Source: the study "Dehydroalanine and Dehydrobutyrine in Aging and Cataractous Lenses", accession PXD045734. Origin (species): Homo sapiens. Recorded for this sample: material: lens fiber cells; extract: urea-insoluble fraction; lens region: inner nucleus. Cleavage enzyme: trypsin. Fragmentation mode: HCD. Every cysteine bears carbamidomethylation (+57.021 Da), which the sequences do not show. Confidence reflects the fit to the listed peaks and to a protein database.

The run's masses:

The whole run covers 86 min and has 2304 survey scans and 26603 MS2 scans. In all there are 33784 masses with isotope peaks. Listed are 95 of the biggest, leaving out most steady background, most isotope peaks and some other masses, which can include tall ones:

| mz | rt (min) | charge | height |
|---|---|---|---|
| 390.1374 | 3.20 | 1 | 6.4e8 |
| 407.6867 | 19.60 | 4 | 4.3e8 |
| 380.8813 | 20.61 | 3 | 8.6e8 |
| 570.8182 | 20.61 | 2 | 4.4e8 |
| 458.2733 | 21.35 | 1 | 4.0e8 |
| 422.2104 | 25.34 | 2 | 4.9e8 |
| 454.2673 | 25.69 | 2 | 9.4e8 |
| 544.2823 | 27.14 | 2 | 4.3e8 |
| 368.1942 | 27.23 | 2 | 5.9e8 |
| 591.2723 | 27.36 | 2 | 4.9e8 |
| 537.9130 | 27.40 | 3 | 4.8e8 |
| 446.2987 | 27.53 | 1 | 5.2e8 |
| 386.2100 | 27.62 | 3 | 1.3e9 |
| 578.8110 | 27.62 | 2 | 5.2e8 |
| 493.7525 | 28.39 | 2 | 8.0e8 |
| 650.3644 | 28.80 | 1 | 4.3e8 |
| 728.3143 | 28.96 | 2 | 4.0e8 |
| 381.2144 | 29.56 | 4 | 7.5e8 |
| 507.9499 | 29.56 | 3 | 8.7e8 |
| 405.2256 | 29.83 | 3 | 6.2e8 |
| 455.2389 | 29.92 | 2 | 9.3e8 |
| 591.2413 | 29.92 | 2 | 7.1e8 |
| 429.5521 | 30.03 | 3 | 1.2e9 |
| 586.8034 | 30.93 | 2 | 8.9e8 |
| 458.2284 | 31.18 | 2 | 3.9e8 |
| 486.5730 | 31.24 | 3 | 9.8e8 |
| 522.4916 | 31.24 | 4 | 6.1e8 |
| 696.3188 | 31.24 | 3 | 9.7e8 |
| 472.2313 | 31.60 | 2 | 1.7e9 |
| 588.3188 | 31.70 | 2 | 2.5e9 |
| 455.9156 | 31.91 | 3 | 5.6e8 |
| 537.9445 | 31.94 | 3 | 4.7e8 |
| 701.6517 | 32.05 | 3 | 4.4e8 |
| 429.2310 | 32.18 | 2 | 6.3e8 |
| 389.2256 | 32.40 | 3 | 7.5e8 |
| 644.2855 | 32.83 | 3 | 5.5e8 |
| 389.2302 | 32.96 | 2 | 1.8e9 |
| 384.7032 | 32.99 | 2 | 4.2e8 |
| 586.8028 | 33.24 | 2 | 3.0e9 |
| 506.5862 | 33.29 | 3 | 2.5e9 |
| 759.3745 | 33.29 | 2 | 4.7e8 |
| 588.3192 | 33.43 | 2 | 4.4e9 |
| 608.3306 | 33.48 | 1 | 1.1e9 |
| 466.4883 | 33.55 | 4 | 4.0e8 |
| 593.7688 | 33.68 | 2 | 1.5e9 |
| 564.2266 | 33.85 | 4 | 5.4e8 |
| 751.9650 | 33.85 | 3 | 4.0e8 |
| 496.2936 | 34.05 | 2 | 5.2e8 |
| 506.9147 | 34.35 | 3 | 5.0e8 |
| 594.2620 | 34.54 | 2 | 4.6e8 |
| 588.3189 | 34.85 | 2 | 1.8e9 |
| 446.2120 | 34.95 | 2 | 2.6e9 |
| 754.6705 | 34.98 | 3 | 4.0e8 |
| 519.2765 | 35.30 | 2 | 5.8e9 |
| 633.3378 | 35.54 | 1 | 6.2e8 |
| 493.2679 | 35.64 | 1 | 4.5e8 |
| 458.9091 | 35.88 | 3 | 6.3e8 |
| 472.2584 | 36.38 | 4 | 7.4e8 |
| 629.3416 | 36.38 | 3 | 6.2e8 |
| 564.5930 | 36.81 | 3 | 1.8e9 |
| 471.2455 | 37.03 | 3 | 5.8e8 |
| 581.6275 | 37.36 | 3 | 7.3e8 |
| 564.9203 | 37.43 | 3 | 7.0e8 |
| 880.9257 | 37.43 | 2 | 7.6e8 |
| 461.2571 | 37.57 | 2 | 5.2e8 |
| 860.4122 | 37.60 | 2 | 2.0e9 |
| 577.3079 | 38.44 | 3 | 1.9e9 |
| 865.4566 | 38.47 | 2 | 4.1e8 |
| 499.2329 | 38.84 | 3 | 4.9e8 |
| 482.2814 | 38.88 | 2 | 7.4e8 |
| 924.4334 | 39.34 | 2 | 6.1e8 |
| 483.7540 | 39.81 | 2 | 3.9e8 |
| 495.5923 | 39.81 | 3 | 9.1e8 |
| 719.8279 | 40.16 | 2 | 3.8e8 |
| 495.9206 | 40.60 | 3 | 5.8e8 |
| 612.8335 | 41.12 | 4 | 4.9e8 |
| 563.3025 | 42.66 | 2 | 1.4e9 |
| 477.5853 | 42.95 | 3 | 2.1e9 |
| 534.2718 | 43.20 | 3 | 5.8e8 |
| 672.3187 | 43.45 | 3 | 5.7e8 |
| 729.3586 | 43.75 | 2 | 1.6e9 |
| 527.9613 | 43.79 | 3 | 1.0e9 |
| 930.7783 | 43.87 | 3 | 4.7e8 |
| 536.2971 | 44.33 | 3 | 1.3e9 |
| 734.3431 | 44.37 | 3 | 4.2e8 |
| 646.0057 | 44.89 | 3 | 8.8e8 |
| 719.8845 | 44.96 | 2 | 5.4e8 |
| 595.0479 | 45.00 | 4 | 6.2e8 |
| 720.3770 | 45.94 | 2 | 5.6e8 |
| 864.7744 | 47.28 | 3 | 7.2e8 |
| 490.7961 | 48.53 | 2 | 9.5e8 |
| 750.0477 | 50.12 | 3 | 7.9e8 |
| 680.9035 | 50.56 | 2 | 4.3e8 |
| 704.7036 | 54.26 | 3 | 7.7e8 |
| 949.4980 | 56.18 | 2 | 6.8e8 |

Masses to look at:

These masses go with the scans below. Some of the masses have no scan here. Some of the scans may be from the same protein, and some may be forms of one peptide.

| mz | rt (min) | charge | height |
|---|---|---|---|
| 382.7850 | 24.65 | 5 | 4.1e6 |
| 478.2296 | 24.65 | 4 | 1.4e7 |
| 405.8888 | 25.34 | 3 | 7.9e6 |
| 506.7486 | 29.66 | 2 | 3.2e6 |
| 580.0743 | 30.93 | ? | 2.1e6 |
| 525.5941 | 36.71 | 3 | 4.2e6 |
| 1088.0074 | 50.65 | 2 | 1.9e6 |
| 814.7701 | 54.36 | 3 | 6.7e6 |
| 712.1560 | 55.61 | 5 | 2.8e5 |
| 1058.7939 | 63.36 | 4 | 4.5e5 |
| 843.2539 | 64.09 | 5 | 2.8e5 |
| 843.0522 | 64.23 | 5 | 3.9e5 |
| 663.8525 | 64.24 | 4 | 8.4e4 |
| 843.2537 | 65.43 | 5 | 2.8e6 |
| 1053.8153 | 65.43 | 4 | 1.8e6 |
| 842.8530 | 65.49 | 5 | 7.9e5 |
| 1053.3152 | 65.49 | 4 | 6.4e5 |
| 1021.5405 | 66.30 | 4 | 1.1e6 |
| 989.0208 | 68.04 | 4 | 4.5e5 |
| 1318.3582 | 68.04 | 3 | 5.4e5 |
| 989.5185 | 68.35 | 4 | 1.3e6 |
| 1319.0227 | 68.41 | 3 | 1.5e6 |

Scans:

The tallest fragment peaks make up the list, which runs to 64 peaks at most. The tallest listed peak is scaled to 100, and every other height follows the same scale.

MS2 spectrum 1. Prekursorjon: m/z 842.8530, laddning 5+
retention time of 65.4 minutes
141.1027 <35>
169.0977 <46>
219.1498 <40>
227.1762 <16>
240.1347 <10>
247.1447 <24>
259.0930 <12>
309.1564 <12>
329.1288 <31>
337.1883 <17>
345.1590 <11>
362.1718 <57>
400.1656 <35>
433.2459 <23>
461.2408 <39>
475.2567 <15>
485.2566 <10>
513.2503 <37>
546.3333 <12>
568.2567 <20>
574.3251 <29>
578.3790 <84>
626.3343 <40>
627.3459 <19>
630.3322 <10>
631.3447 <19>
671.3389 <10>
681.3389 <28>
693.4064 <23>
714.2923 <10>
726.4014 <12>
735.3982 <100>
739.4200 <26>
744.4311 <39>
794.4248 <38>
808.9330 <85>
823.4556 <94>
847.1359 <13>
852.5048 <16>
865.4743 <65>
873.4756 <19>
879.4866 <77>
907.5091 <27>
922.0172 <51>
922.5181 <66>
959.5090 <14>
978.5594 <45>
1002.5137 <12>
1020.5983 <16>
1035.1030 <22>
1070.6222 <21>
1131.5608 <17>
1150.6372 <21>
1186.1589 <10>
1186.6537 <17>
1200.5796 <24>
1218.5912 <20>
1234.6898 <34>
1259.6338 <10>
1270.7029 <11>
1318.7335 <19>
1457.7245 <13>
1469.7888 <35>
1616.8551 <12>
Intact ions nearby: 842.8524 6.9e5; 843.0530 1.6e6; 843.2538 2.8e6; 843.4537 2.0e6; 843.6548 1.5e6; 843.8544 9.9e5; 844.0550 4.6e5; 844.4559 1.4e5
Ion assignments:
y4	578.3790
y5	693.4064
y7	959.5090
y10²⁺	630.3322
y12	1469.7888
y12²⁺	735.3982
y13	1616.8551
y13²⁺	808.9330
y14²⁺	865.4743
y15²⁺	922.0172
y16²⁺	978.5594
y17²⁺	1035.1030
y18²⁺	1070.6222
y19²⁺	1150.6372
y20²⁺	1186.1589
y21²⁺	1234.6898
y21³⁺	823.4556
y22³⁺	847.1359
y23²⁺	1318.7335
y23³⁺	879.4866
b2	247.1447
b3	362.1718
b4	461.2408
b5	574.3251
b6	631.3447
b7	744.4311
b8	873.4756
b9	1002.5137
b10	1131.5608
b11	1218.5912
b11-H2O	1200.5796
b14-H2O	1457.7245
a2	219.1498
a4	433.2459
a5	546.3333
int. PA-CO	141.1027
int. PA	169.0977
int. LL	227.1762
int. APA	240.1347
int. EE	259.0930
int. PAC	329.1288
int. PAPA	337.1883
int. CAL	345.1590
int. APAC	400.1656
int. PACAL	513.2503
int. PAPACA	568.2567
int. PACALL	626.3343
y15²⁺ M+1	922.5181
y20²⁺ M+1	1186.6537
Rank 1: FVDVLGLEEESLGSVPAPACALLLLFPLTAQHEN(deam)FRKK
Confidence in the match: 0.98

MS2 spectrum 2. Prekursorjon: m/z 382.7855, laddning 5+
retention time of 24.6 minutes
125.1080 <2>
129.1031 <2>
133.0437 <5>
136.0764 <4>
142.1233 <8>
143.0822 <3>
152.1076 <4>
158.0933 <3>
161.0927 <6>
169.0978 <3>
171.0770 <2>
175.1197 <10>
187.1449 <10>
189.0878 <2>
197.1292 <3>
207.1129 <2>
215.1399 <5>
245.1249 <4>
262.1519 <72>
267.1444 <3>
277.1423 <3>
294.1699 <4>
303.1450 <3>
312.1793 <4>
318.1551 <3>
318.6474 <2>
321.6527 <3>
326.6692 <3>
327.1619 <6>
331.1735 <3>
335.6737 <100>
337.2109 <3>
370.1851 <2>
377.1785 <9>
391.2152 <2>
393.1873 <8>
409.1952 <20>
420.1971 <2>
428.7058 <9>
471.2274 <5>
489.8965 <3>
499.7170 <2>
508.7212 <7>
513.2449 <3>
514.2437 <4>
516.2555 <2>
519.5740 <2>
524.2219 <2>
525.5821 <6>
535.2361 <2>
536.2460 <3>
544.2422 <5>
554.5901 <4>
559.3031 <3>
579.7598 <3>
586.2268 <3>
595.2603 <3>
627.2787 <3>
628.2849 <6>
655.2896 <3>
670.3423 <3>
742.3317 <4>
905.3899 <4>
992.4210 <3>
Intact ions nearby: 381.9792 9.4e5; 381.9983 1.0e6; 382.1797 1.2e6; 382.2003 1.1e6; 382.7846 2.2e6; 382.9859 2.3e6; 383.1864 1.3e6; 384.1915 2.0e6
Ion assignments: no assignments
Rank 1: no peptide assigned

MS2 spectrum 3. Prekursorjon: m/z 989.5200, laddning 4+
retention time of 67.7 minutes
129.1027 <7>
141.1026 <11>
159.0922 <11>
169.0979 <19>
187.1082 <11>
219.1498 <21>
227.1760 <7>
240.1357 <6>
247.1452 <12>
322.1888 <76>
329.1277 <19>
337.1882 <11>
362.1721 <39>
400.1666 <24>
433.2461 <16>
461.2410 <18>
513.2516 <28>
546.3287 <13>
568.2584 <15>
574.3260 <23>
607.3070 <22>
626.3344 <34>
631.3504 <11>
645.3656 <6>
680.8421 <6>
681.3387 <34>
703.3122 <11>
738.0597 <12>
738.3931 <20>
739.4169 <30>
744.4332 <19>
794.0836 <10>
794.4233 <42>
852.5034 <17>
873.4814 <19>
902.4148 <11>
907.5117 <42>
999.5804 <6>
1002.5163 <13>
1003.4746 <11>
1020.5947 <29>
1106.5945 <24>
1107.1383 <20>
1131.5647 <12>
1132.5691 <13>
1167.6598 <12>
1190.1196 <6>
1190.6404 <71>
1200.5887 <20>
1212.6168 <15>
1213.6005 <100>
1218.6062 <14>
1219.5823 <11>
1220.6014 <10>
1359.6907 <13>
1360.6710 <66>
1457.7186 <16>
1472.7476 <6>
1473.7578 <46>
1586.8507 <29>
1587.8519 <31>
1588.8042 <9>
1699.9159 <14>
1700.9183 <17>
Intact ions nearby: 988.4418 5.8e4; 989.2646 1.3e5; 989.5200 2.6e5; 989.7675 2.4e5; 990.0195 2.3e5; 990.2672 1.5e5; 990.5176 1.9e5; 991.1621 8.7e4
Ion assignments:
y2	322.1888
y5	703.3122
y7	902.4148
y8	1003.4746
y10	1213.6005
y10²⁺	607.3070
y11	1360.6710
y11²⁺	680.8421
y12	1473.7578
y13	1586.8507
y14	1699.9159
y19²⁺	1106.5945
y19³⁺	738.0597
y21²⁺	1190.6404
y21³⁺	794.0836
b2	247.1452
b3	362.1721
b4	461.2410
b5	574.3260
b6	631.3504
b7	744.4332
b8	873.4814
b9	1002.5163
b10	1131.5647
b11	1218.6062
b11-H2O	1200.5887
b14-H2O	1457.7186
a2	219.1498
a4	433.2461
a5	546.3287
int. PA-CO	141.1026
int. PA	169.0979
int. SV	187.1082
int. LL	227.1760
int. APA	240.1357
int. PAC	329.1277
int. PAPA	337.1882
int. APAC	400.1666
int. PACAL	513.2516
int. PAPACA	568.2584
int. PACALL	626.3344
y11²⁺ M+1	681.3387
y19³⁺ M+1	738.3931
y21³⁺ M+1	794.4233
b10 M+1	1132.5691
y13 M+1	1587.8519
y14 M+1	1700.9183
Rank 1: FVDVLGLEEESLGSVPAPACALLLLFPLTAQHEN(deam)FR isolated at M+1
Confidence in the match: 0.90

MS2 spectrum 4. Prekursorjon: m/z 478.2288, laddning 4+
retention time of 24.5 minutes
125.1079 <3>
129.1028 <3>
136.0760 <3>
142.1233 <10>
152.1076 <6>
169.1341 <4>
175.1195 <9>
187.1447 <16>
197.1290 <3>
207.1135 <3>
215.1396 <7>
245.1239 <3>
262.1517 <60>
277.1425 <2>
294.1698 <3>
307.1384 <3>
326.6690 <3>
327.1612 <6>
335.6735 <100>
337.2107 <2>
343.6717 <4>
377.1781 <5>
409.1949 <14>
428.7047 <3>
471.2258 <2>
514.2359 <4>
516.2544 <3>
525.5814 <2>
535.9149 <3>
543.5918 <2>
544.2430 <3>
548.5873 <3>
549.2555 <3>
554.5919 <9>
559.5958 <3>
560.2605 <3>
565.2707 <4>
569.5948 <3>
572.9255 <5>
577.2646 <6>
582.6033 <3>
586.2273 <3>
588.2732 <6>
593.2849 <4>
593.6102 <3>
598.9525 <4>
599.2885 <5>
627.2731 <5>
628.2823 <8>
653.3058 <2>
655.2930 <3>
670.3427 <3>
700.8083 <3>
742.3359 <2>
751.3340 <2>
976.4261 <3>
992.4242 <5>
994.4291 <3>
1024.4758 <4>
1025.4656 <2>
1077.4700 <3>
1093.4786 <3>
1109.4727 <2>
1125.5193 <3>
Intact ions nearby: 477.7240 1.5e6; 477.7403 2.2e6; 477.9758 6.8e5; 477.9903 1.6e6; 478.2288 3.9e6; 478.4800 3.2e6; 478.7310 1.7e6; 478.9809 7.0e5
Ion assignments: no assignments
Rank 1: no confident match

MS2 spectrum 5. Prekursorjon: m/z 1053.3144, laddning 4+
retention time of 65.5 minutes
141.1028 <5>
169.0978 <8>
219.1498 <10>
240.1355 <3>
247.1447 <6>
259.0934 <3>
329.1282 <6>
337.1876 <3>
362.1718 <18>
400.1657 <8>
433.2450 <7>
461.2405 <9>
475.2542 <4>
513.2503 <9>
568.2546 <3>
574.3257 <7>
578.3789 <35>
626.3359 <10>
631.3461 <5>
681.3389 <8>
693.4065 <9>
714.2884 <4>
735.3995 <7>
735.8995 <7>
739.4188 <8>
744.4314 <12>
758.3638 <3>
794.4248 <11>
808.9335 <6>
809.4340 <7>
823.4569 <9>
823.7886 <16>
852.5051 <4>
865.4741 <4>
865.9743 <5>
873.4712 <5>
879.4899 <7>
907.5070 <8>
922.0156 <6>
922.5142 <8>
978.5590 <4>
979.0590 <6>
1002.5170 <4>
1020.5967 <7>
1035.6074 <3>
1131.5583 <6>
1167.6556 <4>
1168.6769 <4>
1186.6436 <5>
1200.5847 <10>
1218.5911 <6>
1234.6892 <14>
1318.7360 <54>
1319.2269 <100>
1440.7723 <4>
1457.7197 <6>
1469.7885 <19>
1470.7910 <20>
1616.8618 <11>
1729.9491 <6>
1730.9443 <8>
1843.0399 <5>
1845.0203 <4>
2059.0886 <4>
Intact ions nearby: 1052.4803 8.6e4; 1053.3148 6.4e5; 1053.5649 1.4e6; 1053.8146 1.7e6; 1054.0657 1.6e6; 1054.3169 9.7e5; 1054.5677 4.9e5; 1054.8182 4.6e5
Same neutral mass as scan 1, in a different charge state and at about the same time. Shared peaks include scan 1's y13²⁺, y14²⁺, y15²⁺, y16²⁺, y21²⁺, y21³⁺, y23²⁺ and y23³⁺.
Ion assignments:
y4	578.3789
y5	693.4065
y12	1469.7885
y12²⁺	735.3995
y13	1616.8618
y13²⁺	808.9335
y14	1729.9491
y14²⁺	865.4741
y15	1843.0399
y15²⁺	922.0156
y16²⁺	978.5590
y21²⁺	1234.6892
y21³⁺	823.4569
y23²⁺	1318.7360
y23³⁺	879.4899
b2	247.1447
b3	362.1718
b4	461.2405
b5	574.3257
b6	631.3461
b7	744.4314
b8	873.4712
b9	1002.5170
b10	1131.5583
b11	1218.5911
b11-H2O	1200.5847
b14-H2O	1457.7197
a2	219.1498
a4	433.2450
int. PA-CO	141.1028
int. PA	169.0978
int. APA	240.1355
int. EE	259.0934
int. PAC	329.1282
int. PAPA	337.1876
int. APAC	400.1657
int. PACAL	513.2503
int. PAPACA	568.2546
int. PACALL	626.3359
y12²⁺ M+1	735.8995
y13²⁺ M+1	809.4340
y21³⁺ M+1	823.7886
y14²⁺ M+1	865.9743
y15²⁺ M+1	922.5142
y16²⁺ M+1	979.0590
y23²⁺ M+1	1319.2269
y12 M+1	1470.7910
y14 M+1	1730.9443
Rank 1: FVDVLGLEEESLGSVPAPACALLLLFPLTAQHEN(deam)FRKK
Confidence in the match: 0.98

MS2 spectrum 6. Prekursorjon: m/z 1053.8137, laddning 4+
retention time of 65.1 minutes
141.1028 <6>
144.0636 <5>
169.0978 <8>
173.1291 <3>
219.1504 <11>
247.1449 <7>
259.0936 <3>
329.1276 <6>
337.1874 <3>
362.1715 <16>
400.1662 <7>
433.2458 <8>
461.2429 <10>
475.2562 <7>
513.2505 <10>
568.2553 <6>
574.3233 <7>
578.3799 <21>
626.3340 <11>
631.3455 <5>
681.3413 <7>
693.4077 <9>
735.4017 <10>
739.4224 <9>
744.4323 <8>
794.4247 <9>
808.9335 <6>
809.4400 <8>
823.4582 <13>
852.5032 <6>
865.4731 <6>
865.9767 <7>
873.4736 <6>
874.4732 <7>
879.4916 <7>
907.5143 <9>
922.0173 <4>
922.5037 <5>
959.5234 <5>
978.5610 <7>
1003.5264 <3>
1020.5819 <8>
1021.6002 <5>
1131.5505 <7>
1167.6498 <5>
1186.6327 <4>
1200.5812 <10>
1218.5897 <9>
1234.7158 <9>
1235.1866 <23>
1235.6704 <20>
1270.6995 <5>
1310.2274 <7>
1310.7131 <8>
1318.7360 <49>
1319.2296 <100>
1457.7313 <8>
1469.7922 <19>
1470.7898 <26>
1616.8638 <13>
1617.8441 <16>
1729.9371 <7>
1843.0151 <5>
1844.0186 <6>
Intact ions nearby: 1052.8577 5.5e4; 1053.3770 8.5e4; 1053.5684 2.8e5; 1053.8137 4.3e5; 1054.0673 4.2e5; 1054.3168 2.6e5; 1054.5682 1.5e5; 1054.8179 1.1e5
Ion assignments:
y4	578.3799
y5	693.4077
y7	959.5234
y12	1469.7922
y12²⁺	735.4017
y13	1616.8638
y13²⁺	808.9335
y14	1729.9371
y14²⁺	865.4731
y15	1843.0151
y15²⁺	922.0173
y16²⁺	978.5610
y21³⁺	823.4582
y23²⁺	1318.7360
y23³⁺	879.4916
b2	247.1449
b3	362.1715
b4	461.2429
b5	574.3233
b6	631.3455
b7	744.4323
b8	873.4736
b10	1131.5505
b11	1218.5897
y23-NH3²⁺	1310.2274
b11-H2O	1200.5812
b14-H2O	1457.7313
a2	219.1504
a4	433.2458
int. PA-CO	141.1028
int. PA	169.0978
int. EE	259.0936
int. PAC	329.1276
int. PAPA	337.1874
int. APAC	400.1662
int. PACAL	513.2505
int. PAPACA	568.2553
int. PACALL	626.3340
y13²⁺ M+1	809.4400
y14²⁺ M+1	865.9767
b8 M+1	874.4732
y23²⁺ M+1	1319.2296
y12 M+1	1470.7898
y15 M+1	1844.0186
Rank 1: FVDVLGLEEESLGSVPAPACALLLLFPLTAQHEN(deam)FRKK isolated at M+2
Confidence in the match: 0.90

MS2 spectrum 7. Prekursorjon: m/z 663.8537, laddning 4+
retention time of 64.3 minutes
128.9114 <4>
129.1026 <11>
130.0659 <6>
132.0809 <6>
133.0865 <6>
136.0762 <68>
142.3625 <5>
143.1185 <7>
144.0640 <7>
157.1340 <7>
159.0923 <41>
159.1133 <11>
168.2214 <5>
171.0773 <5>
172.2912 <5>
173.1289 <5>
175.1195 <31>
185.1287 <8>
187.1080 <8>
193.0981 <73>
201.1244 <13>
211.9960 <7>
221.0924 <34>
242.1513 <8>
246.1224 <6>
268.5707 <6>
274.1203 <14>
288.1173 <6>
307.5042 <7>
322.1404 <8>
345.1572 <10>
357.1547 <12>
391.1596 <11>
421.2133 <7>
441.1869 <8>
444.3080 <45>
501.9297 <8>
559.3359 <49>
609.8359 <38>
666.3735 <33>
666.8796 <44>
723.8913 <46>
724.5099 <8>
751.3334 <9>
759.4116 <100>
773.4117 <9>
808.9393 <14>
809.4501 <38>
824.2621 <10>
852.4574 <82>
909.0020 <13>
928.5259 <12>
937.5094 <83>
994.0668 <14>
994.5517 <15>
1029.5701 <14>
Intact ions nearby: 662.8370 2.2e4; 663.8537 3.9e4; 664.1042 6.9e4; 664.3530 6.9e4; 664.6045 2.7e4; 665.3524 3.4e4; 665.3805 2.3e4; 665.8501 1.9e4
Ion assignments:
y1	175.1195
y3	444.3080
y4	559.3359
y10²⁺	609.8359
y11²⁺	666.3735
y12²⁺	723.8913
y13²⁺	759.4116
y14²⁺	808.9393
y15²⁺	852.4574
y16²⁺	909.0020
y17²⁺	937.5094
y18²⁺	994.0668
y19²⁺	1029.5701
b2	221.0924
b3	322.1404
b4-H2O	391.1596
a2	193.0981
int. AI-CO	157.1340
int. SV-CO	159.1133
int. LS-CO	173.1289
int. AI	185.1287
int. SV	187.1080
int. LS	201.1244
int. AIG	242.1513
int. SW-CO	246.1224
int. SW	274.1203
int. AES	288.1173
int. SWA	345.1572
Y immonium	136.0762
W immonium	159.0923
y11²⁺ M+1	666.8796
Rank 1: GYTSWAIGLSVADLAESIMKN(deam)LRR
Confidence in the match: 0.95

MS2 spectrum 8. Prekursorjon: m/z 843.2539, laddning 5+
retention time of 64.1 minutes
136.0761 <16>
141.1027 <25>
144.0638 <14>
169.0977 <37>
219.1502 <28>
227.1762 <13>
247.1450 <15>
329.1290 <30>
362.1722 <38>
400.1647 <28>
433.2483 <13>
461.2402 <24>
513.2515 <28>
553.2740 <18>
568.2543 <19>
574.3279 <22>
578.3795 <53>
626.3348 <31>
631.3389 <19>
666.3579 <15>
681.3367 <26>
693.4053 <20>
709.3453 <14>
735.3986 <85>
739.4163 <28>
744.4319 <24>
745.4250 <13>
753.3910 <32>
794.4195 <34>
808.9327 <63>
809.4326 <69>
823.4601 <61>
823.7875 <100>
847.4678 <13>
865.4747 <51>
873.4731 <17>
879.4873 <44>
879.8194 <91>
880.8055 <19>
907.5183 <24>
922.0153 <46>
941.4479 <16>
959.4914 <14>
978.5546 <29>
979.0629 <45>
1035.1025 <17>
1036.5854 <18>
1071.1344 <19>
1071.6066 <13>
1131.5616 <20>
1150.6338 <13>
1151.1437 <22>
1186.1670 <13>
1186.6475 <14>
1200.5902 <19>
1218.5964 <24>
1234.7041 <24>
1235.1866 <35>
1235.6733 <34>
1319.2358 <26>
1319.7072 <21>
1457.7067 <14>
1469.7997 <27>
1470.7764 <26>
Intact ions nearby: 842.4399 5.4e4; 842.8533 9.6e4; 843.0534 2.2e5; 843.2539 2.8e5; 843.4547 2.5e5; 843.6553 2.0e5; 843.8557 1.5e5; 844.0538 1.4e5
Ion assignments:
y4	578.3795
y5	693.4053
y12	1469.7997
y12²⁺	735.3986
y13²⁺	808.9327
y14²⁺	865.4747
y15²⁺	922.0153
y16²⁺	978.5546
y17²⁺	1035.1025
y19²⁺	1150.6338
y20²⁺	1186.1670
y21³⁺	823.4601
y23³⁺	879.4873
b2	247.1450
b3	362.1722
b4	461.2402
b5	574.3279
b7	744.4319
b8	873.4731
b10	1131.5616
b11	1218.5964
b11-H2O	1200.5902
b14-H2O	1457.7067
a2	219.1502
a4	433.2483
int. PA-CO	141.1027
int. PA	169.0977
int. LL	227.1762
int. PAC	329.1290
int. APAC	400.1647
int. PACAL	513.2515
int. PAPACA	568.2543
int. PACALL	626.3348
y13²⁺ M+1	809.4326
y21³⁺ M+1	823.7875
y23³⁺ M+1	879.8194
y16²⁺ M+1	979.0629
y19²⁺ M+1	1151.1437
Rank 1: FVDVLGLEEESLGSVPAPACALLLLFPLTAQHEN(deam)FRKK isolated at M+2
Confidence in the match: 0.90

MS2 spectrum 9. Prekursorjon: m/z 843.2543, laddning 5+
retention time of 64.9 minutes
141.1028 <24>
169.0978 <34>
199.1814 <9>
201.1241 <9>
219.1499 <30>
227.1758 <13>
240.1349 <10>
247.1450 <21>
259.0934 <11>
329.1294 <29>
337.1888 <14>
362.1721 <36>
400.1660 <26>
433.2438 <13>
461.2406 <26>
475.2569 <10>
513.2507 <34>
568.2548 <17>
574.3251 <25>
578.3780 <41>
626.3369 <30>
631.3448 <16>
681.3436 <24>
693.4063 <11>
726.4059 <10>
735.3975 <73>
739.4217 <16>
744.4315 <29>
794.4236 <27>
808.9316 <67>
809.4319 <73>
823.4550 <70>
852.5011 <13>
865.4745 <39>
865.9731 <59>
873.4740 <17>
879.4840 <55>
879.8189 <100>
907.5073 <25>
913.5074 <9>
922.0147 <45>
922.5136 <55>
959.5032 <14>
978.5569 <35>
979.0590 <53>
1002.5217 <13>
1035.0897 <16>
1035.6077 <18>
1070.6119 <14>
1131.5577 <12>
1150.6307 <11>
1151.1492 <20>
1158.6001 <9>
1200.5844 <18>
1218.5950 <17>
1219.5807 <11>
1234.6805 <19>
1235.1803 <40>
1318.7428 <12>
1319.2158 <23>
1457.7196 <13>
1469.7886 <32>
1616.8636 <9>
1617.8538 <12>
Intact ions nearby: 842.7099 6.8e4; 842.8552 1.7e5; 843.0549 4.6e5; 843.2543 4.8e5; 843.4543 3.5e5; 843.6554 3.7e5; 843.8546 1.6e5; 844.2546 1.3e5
Ion assignments:
y4	578.3780
y5	693.4063
y7	959.5032
y9	1158.6001
y12	1469.7886
y12²⁺	735.3975
y13	1616.8636
y13²⁺	808.9316
y14²⁺	865.4745
y15²⁺	922.0147
y16²⁺	978.5569
y17²⁺	1035.0897
y18²⁺	1070.6119
y19²⁺	1150.6307
y21²⁺	1234.6805
y21³⁺	823.4550
y23³⁺	879.4840
b2	247.1450
b3	362.1721
b4	461.2406
b5	574.3251
b6	631.3448
b7	744.4315
b8	873.4740
b9	1002.5217
b10	1131.5577
b11	1218.5950
y15-NH3²⁺	913.5074
b11-H2O	1200.5844
b14-H2O	1457.7196
a2	219.1499
a4	433.2438
int. PA-CO	141.1028
int. PA	169.0978
int. LL-CO	199.1814
int. SL	201.1241
int. LL	227.1758
int. APA	240.1349
int. EE	259.0934
int. PAC	329.1294
int. PAPA	337.1888
int. APAC	400.1660
int. PACAL	513.2507
int. PAPACA	568.2548
int. PACALL	626.3369
y13²⁺ M+1	809.4319
y14²⁺ M+1	865.9731
y23³⁺ M+1	879.8189
y15²⁺ M+1	922.5136
y16²⁺ M+1	979.0590
y21²⁺ M+1	1235.1803
y13 M+1	1617.8538
Rank 1: FVDVLGLEEESLGSVPAPACALLLLFPLTAQHEN(deam)FRKK isolated at M+2
Confidence in the match: 0.90

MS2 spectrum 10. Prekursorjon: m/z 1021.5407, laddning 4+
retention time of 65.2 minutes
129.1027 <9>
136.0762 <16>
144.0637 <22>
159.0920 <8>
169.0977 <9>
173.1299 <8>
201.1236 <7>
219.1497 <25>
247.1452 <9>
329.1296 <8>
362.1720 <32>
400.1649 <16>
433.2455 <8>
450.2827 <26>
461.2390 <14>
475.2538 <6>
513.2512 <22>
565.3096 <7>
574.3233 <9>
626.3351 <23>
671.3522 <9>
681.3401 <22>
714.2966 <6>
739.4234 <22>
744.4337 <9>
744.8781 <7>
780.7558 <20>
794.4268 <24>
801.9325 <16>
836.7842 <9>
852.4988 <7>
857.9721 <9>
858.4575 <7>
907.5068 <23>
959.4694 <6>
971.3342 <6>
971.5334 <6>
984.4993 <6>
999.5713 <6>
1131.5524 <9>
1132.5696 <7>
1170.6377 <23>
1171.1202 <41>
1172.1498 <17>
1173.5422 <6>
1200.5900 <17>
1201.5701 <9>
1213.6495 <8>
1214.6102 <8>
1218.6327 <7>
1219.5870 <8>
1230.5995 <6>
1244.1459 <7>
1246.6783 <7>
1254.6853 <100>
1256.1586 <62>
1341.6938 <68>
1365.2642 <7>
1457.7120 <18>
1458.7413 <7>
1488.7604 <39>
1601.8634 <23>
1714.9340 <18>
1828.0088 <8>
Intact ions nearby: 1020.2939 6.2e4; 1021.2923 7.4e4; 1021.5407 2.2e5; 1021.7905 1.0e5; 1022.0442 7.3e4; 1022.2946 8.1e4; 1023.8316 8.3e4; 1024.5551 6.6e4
Ion assignments:
y3	450.2827
y4	565.3096
y7	959.4694
y11	1341.6938
y11²⁺	671.3522
y12	1488.7604
y12²⁺	744.8781
y13	1601.8634
y14	1714.9340
y14²⁺	857.9721
y15	1828.0088
y20²⁺	1170.6377
y20³⁺	780.7558
y22²⁺	1254.6853
y22³⁺	836.7842
b2	247.1452
b3	362.1720
b4	461.2390
b5	574.3233
b7	744.4337
b10	1131.5524
y1-H2O	129.1027
b9-H2O	984.4993
b11-H2O	1200.5900
b14-H2O	1457.7120
a2	219.1497
a4	433.2455
int. PA	169.0977
int. SL-CO	173.1299
int. SL	201.1236
int. PAC	329.1296
int. APAC	400.1649
int. PACAL	513.2512
int. PACALL	626.3351
Rank 1: FVDVLGLEEESLGSVPAPACALLLLFPLTAQHEN(deam)FRK isolated at M+1
Confidence in the match: 0.90

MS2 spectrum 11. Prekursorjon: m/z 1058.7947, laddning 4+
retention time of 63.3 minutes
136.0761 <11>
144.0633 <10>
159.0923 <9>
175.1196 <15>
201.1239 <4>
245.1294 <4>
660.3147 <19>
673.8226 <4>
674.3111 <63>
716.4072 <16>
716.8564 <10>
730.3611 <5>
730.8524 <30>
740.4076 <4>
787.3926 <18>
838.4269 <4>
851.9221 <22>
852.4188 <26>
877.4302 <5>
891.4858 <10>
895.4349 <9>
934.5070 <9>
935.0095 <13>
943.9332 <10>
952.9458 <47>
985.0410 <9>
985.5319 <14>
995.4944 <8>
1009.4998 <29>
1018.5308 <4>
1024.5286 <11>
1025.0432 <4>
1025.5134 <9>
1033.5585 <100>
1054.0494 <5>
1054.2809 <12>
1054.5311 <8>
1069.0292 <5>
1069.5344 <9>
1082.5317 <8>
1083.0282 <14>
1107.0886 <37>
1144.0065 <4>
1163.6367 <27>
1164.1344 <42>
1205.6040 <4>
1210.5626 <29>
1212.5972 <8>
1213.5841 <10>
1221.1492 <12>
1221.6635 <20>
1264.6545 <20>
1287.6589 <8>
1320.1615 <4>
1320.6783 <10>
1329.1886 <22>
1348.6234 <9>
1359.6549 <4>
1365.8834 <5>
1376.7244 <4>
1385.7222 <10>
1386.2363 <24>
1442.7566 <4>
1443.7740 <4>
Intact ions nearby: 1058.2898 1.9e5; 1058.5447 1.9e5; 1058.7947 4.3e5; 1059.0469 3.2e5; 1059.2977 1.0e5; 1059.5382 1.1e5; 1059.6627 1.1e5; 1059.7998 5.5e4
Ion assignments: no assignments
Rank 1: unknown

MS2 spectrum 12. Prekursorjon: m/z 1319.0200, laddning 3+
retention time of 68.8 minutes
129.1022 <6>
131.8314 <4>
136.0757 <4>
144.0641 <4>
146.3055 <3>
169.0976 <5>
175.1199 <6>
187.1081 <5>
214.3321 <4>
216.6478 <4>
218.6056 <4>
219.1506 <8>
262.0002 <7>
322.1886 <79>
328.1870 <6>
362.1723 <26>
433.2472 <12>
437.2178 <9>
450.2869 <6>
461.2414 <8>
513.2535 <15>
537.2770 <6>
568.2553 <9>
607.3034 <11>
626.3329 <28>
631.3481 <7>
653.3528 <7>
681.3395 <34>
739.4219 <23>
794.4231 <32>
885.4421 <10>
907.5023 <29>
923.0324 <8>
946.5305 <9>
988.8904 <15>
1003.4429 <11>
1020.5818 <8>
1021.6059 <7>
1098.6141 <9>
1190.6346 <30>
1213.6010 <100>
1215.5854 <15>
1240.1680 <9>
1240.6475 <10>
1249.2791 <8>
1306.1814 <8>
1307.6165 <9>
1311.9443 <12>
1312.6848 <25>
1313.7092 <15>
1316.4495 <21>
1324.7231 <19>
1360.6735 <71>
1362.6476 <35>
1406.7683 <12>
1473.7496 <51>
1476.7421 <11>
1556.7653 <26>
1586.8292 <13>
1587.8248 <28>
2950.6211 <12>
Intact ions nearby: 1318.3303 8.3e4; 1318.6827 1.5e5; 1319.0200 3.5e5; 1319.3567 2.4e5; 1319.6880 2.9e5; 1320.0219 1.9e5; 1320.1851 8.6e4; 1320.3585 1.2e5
Ion assignments:
y1	175.1199
y2	322.1886
y3	437.2178
y10	1213.6010
y10²⁺	607.3034
y11	1360.6735
y12	1473.7496
y13	1586.8292
y21²⁺	1190.6346
y22²⁺	1240.1680
b3	362.1723
b4	461.2414
b6	631.3481
a2	219.1506
a4	433.2472
parent-H2O³⁺	1312.6848
int. PA	169.0976
int. SV	187.1081
int. DVL	328.1870
int. PACAL	513.2535
int. PAPACA	568.2553
int. PACALL	626.3329
y13 M+1	1587.8248
Rank 1: FVDVLGLEEESLGSVPAPACALLLLFPLTAQHEN(deam)FR isolated at M+1
Confidence in the match: 0.80

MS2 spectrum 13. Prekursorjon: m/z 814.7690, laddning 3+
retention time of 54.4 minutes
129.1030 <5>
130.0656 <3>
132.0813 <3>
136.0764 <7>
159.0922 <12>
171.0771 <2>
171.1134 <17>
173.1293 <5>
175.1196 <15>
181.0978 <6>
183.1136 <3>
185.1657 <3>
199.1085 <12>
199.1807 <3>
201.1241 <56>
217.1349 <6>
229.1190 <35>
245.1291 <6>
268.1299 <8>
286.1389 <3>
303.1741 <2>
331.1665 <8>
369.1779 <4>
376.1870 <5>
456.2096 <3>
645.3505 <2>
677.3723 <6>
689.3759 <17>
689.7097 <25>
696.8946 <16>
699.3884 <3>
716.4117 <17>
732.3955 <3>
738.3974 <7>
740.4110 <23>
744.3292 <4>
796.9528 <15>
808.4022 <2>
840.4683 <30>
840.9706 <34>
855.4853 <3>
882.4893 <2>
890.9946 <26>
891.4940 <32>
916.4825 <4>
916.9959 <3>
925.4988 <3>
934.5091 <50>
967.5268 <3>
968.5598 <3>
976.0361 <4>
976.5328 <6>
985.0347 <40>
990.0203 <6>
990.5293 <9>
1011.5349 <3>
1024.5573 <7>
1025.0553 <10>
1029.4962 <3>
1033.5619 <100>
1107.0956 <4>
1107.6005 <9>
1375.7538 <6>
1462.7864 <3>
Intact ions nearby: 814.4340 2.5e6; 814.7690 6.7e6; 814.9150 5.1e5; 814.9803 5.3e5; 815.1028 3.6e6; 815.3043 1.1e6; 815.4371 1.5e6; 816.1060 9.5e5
Ion assignments:
y17²⁺	985.0347
b8	925.4988
b12²⁺	696.8946
b13²⁺	740.4110
b18²⁺	1024.5573
y1-H2O	129.1030
y17-H2O²⁺	976.0361
y17-NH3²⁺	976.5328
b7-H2O²⁺	376.1870
b12-NH3	1375.7538
b13-NH3	1462.7864
b18²⁺ M+1	1025.0553
Rank 1: EGERPSLRLQLLSNLFHGMDK isolated at M+2
Confidence in the match: 0.55

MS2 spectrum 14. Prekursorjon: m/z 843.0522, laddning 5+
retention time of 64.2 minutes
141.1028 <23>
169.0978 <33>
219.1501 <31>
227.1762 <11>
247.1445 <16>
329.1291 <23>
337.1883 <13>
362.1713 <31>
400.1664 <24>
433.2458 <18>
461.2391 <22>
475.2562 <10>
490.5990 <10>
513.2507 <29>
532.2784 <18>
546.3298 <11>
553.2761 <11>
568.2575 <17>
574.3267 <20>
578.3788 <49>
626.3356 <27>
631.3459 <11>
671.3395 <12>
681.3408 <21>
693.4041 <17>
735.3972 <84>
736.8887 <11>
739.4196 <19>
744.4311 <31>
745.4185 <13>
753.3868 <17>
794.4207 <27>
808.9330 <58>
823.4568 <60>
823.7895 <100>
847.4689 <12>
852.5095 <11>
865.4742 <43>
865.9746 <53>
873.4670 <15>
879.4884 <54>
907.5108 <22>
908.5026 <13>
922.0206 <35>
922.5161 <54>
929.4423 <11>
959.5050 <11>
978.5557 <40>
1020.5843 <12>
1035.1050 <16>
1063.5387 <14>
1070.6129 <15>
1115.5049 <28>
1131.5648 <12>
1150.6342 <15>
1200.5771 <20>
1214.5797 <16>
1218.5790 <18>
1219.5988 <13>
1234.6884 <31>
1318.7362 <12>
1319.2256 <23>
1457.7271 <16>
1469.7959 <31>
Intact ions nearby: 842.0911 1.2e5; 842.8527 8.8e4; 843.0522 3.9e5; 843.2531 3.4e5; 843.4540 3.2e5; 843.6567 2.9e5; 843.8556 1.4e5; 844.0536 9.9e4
Ion assignments:
y4	578.3788
y5	693.4041
y7	959.5050
y12	1469.7959
y12²⁺	735.3972
y12³⁺	490.5990
y13²⁺	808.9330
y14²⁺	865.4742
y15²⁺	922.0206
y16²⁺	978.5557
y17²⁺	1035.1050
y18²⁺	1070.6129
y19²⁺	1150.6342
y21²⁺	1234.6884
y21³⁺	823.4568
y23²⁺	1318.7362
y23³⁺	879.4884
b2	247.1445
b3	362.1713
b4	461.2391
b5	574.3267
b6	631.3459
b7	744.4311
b8	873.4670
b10	1131.5648
b11	1218.5790
b11-H2O	1200.5771
b14-H2O	1457.7271
a2	219.1501
a4	433.2458
a5	546.3298
int. PA-CO	141.1028
int. PA	169.0978
int. LL	227.1762
int. PAC	329.1291
int. PAPA	337.1883
int. APAC	400.1664
int. PACAL	513.2507
int. PAPACA	568.2575
int. PACALL	626.3356
y21³⁺ M+1	823.7895
y14²⁺ M+1	865.9746
y15²⁺ M+1	922.5161
Rank 1: FVDVLGLEEESLGSVPAPACALLLLFPLTAQHEN(deam)FRKK isolated at M+1
Confidence in the match: 0.85

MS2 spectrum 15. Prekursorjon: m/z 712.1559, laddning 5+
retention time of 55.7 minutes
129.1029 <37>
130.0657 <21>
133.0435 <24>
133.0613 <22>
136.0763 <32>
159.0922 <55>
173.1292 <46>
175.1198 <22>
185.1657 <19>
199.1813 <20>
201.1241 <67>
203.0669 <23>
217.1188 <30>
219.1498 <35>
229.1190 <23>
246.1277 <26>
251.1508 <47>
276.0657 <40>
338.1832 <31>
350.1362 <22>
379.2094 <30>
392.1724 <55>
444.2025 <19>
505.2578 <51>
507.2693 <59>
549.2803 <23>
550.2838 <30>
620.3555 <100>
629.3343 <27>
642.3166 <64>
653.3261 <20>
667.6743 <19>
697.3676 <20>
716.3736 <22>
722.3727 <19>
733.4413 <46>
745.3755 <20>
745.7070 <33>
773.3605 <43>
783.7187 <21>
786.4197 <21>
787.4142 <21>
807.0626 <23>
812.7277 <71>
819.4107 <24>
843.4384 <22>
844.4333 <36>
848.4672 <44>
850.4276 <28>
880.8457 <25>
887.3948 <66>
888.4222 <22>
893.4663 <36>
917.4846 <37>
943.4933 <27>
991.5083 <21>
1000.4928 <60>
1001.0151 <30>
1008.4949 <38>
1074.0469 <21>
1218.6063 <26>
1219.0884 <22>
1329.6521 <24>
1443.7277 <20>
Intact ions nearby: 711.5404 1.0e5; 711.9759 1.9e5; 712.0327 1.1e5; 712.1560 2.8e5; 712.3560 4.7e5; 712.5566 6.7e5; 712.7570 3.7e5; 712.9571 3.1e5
Ion assignments:
y1	175.1198
y3	392.1724
y4	505.2578
y5	642.3166
y6	773.3605
y7	887.3948
y7²⁺	444.2025
y8	1000.4928
y9²⁺	550.2838
y11	1329.6521
y15²⁺	893.4663
y18²⁺	1074.0469
y18³⁺	716.3736
y19³⁺	745.3755
y20³⁺	783.7187
y21²⁺	1218.6063
y21³⁺	812.7277
y22³⁺	850.4276
b2	251.1508
b3	379.2094
b4	507.2693
b5	620.3555
b6	733.4413
b7	848.4672
b8	1008.4949
y17-H2O²⁺	991.5083
b11-H2O²⁺	653.3261
int. LS-CO	173.1292
int. LS	201.1241
int. SD	203.0669
int. LD	229.1190
int. DC	276.0657
int. DSF	350.1362
C(cam) immonium	133.0435
y19³⁺ M+1	745.7070
Rank 1: LHQQLLDCLSDSFDVTNKLTEVLNMHLGCR
Confidence in the match: 0.99

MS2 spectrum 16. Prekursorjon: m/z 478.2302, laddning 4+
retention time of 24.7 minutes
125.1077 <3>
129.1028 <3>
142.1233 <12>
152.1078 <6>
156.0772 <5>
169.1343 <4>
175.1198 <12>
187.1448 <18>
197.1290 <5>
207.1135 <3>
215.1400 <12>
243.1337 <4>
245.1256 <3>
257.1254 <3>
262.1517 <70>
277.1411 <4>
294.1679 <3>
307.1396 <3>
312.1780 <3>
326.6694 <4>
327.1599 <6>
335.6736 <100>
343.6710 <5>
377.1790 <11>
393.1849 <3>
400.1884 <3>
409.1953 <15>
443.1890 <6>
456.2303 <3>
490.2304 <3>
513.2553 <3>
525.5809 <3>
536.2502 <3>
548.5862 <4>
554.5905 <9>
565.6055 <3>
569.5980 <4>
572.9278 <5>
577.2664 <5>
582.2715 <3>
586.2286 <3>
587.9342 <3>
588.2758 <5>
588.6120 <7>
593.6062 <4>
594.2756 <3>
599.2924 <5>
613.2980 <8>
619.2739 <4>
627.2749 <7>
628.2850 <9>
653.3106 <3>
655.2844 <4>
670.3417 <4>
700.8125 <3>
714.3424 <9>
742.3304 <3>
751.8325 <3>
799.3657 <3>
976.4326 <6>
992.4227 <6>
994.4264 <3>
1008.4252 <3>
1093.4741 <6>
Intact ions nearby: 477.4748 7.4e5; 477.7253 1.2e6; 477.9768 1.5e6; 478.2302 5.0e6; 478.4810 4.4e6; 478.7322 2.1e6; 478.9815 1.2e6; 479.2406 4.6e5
Ion assignments: no assignments
Rank 1: unidentified

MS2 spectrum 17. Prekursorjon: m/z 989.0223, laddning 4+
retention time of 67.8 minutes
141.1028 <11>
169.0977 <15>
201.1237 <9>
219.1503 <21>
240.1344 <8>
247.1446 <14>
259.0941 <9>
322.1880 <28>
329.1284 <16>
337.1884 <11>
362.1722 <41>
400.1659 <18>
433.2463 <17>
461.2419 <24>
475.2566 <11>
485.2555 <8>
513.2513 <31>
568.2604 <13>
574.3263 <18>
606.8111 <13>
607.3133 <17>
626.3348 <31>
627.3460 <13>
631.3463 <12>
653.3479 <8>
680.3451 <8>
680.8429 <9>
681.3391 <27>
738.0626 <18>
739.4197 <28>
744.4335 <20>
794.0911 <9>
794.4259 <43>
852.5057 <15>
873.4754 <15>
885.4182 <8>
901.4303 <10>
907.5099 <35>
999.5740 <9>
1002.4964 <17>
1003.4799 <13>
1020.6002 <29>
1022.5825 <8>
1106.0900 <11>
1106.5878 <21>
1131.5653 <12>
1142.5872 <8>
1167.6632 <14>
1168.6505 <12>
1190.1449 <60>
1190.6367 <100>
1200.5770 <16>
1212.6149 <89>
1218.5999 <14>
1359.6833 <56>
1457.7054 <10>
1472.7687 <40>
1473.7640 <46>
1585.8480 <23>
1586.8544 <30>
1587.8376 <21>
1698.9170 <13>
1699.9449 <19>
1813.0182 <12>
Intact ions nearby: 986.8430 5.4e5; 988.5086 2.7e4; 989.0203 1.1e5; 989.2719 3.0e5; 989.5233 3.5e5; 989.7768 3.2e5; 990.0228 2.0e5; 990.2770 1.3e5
Relative to scan 5, the neutral mass is about 257.17 Da lighter. Recurring here: scan 5's b3, b4, b5, b6, b7, b8, b10 and b11. Moved by the same mass, divided by the ion's charge: scan 5's y12 to 1212.6149 (y10 here), y12²⁺ to 606.8111 (y10²⁺ here), y13 to 1359.6833 (y11 here), y13²⁺ to 680.3451 (y11²⁺ here), y14 to 1472.7687 (y12 here).
Ion assignments:
y2	322.1880
y7	901.4303
y10	1212.6149
y10²⁺	606.8111
y11	1359.6833
y11²⁺	680.3451
y12	1472.7687
y13	1585.8480
y14	1698.9170
y19²⁺	1106.0900
y21²⁺	1190.1449
b2	247.1446
b3	362.1722
b4	461.2419
b5	574.3263
b6	631.3463
b7	744.4335
b8	873.4754
b10	1131.5653
b11	1218.5999
b11-H2O	1200.5770
b14-H2O	1457.7054
a2	219.1503
a4	433.2463
int. PA-CO	141.1028
int. PA	169.0977
int. SL	201.1237
int. APA	240.1344
int. EE	259.0941
int. PAC	329.1284
int. PAPA	337.1884
int. APAC	400.1659
int. PACAL	513.2513
int. PAPACA	568.2604
int. PACALL	626.3348
y10²⁺ M+1	607.3133
y11²⁺ M+1	680.8429
y19²⁺ M+1	1106.5878
y21²⁺ M+1	1190.6367
y12 M+1	1473.7640
y13 M+1	1586.8544
Rank 1: FVDVLGLEEESLGSVPAPACALLLLFPLTAQHENFR
Confidence in the match: 0.99

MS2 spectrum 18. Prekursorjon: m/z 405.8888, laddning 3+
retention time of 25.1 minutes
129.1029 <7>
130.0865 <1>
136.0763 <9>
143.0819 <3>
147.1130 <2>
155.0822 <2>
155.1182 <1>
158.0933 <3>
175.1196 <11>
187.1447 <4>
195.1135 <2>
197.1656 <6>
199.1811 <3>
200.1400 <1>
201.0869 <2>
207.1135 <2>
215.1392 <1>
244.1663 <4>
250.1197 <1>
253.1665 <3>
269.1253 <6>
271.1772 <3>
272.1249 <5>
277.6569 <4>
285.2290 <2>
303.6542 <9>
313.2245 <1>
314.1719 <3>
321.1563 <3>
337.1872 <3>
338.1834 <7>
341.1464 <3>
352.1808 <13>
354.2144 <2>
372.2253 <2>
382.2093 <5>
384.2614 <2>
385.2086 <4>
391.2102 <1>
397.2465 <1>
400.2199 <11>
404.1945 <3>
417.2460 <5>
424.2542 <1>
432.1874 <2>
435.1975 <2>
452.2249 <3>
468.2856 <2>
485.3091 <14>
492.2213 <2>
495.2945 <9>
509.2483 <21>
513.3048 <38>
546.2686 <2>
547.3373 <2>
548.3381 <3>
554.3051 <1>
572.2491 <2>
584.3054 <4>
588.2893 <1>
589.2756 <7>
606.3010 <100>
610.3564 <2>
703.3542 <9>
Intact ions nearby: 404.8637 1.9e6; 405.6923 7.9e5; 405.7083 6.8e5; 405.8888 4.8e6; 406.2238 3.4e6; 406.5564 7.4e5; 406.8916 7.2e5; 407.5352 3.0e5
Ion assignments: no assignments
Rank 1: unknown

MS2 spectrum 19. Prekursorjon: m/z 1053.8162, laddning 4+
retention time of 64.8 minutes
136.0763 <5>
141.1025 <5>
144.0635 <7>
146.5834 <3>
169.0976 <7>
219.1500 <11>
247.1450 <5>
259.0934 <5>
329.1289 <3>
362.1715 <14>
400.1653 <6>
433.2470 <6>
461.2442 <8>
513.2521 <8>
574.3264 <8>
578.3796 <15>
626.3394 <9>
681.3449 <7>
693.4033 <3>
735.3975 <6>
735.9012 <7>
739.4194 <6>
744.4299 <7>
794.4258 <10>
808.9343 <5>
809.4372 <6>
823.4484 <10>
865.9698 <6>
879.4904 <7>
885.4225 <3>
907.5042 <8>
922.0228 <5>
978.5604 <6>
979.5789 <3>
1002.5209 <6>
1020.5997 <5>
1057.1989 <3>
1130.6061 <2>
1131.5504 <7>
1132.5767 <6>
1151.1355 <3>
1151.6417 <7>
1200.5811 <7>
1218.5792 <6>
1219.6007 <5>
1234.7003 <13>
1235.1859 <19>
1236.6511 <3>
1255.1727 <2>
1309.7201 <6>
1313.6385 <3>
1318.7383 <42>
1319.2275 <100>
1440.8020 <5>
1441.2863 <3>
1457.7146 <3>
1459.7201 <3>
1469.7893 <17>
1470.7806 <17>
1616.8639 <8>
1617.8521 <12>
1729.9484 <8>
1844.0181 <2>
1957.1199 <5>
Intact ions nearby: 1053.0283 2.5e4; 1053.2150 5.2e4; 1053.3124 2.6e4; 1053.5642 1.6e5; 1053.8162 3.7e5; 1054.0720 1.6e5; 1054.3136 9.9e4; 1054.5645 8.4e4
Ion assignments:
y4	578.3796
y5	693.4033
y12	1469.7893
y12²⁺	735.3975
y13	1616.8639
y13²⁺	808.9343
y14	1729.9484
y15²⁺	922.0228
y16²⁺	978.5604
y21²⁺	1234.7003
y21³⁺	823.4484
y23²⁺	1318.7383
y23³⁺	879.4904
b2	247.1450
b3	362.1715
b4	461.2442
b5	574.3264
b7	744.4299
b9	1002.5209
b10	1131.5504
b11	1218.5792
y23-H2O²⁺	1309.7201
b11-H2O	1200.5811
b14-H2O	1457.7146
a2	219.1500
a4	433.2470
int. PA-CO	141.1025
int. PA	169.0976
int. EE	259.0934
int. PAC	329.1289
int. APAC	400.1653
int. PACAL	513.2521
int. PACALL	626.3394
y12²⁺ M+1	735.9012
y13²⁺ M+1	809.4372
y12 M+1	1470.7806
Rank 1: FVDVLGLEEESLGSVPAPACALLLLFPLTAQHEN(deam)FRKK isolated at M+2
Confidence in the match: 0.90

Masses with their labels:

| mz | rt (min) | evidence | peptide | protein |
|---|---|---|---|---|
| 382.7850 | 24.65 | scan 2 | no label | - |
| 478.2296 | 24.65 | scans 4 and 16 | no label | - |
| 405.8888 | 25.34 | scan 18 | no label | - |
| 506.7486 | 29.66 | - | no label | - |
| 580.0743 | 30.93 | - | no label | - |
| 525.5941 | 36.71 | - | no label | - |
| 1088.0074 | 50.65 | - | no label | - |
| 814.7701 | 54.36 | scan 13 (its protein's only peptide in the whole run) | EGERPSLRLQLLSNLFHGMDK isolated at M+2 (uncertain) | EIF3M, if the peptide is right (rests on one peptide) |
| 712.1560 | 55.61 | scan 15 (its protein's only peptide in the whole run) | LHQQLLDCLSDSFDVTNKLTEVLNMHLGCR | SMCO3 (rests on one peptide) |
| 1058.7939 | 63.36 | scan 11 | no label | - |
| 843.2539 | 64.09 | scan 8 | FVDVLGLEEESLGSVPAPACALLLLFPLTAQHEN(deam)FRKK isolated at M+2 | UCHL1 |
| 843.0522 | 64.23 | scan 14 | FVDVLGLEEESLGSVPAPACALLLLFPLTAQHEN(deam)FRKK isolated at M+1 | UCHL1 |
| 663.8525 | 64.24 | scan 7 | GYTSWAIGLSVADLAESIMKN(deam)LRR | LDHA |
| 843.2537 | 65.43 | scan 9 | FVDVLGLEEESLGSVPAPACALLLLFPLTAQHEN(deam)FRKK isolated at M+2 | UCHL1 |
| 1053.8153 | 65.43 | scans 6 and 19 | FVDVLGLEEESLGSVPAPACALLLLFPLTAQHEN(deam)FRKK isolated at M+2 | UCHL1 |
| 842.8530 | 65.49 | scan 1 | FVDVLGLEEESLGSVPAPACALLLLFPLTAQHEN(deam)FRKK | UCHL1 |
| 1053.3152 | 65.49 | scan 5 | FVDVLGLEEESLGSVPAPACALLLLFPLTAQHEN(deam)FRKK | UCHL1 |
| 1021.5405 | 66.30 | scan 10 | FVDVLGLEEESLGSVPAPACALLLLFPLTAQHEN(deam)FRK isolated at M+1 | UCHL1 |
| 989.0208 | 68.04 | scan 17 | FVDVLGLEEESLGSVPAPACALLLLFPLTAQHENFR | UCHL1 |
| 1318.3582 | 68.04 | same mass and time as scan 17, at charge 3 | FVDVLGLEEESLGSVPAPACALLLLFPLTAQHENFR | UCHL1 |
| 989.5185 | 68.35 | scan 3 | FVDVLGLEEESLGSVPAPACALLLLFPLTAQHEN(deam)FR isolated at M+1 | UCHL1 |
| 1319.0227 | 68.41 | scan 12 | FVDVLGLEEESLGSVPAPACALLLLFPLTAQHEN(deam)FR isolated at M+1 (uncertain) | UCHL1, if the peptide is right |

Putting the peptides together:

- Scans 1, 3, 5, 6, 8, 9, 10, 14, 17 and 19: 3 peptides of Ubiquitin carboxyl-terminal hydrolase isozyme L1 (UCHL1, P09936). These scans cover residues 28-65 of its 223 residues. Scan 12 may belong here too.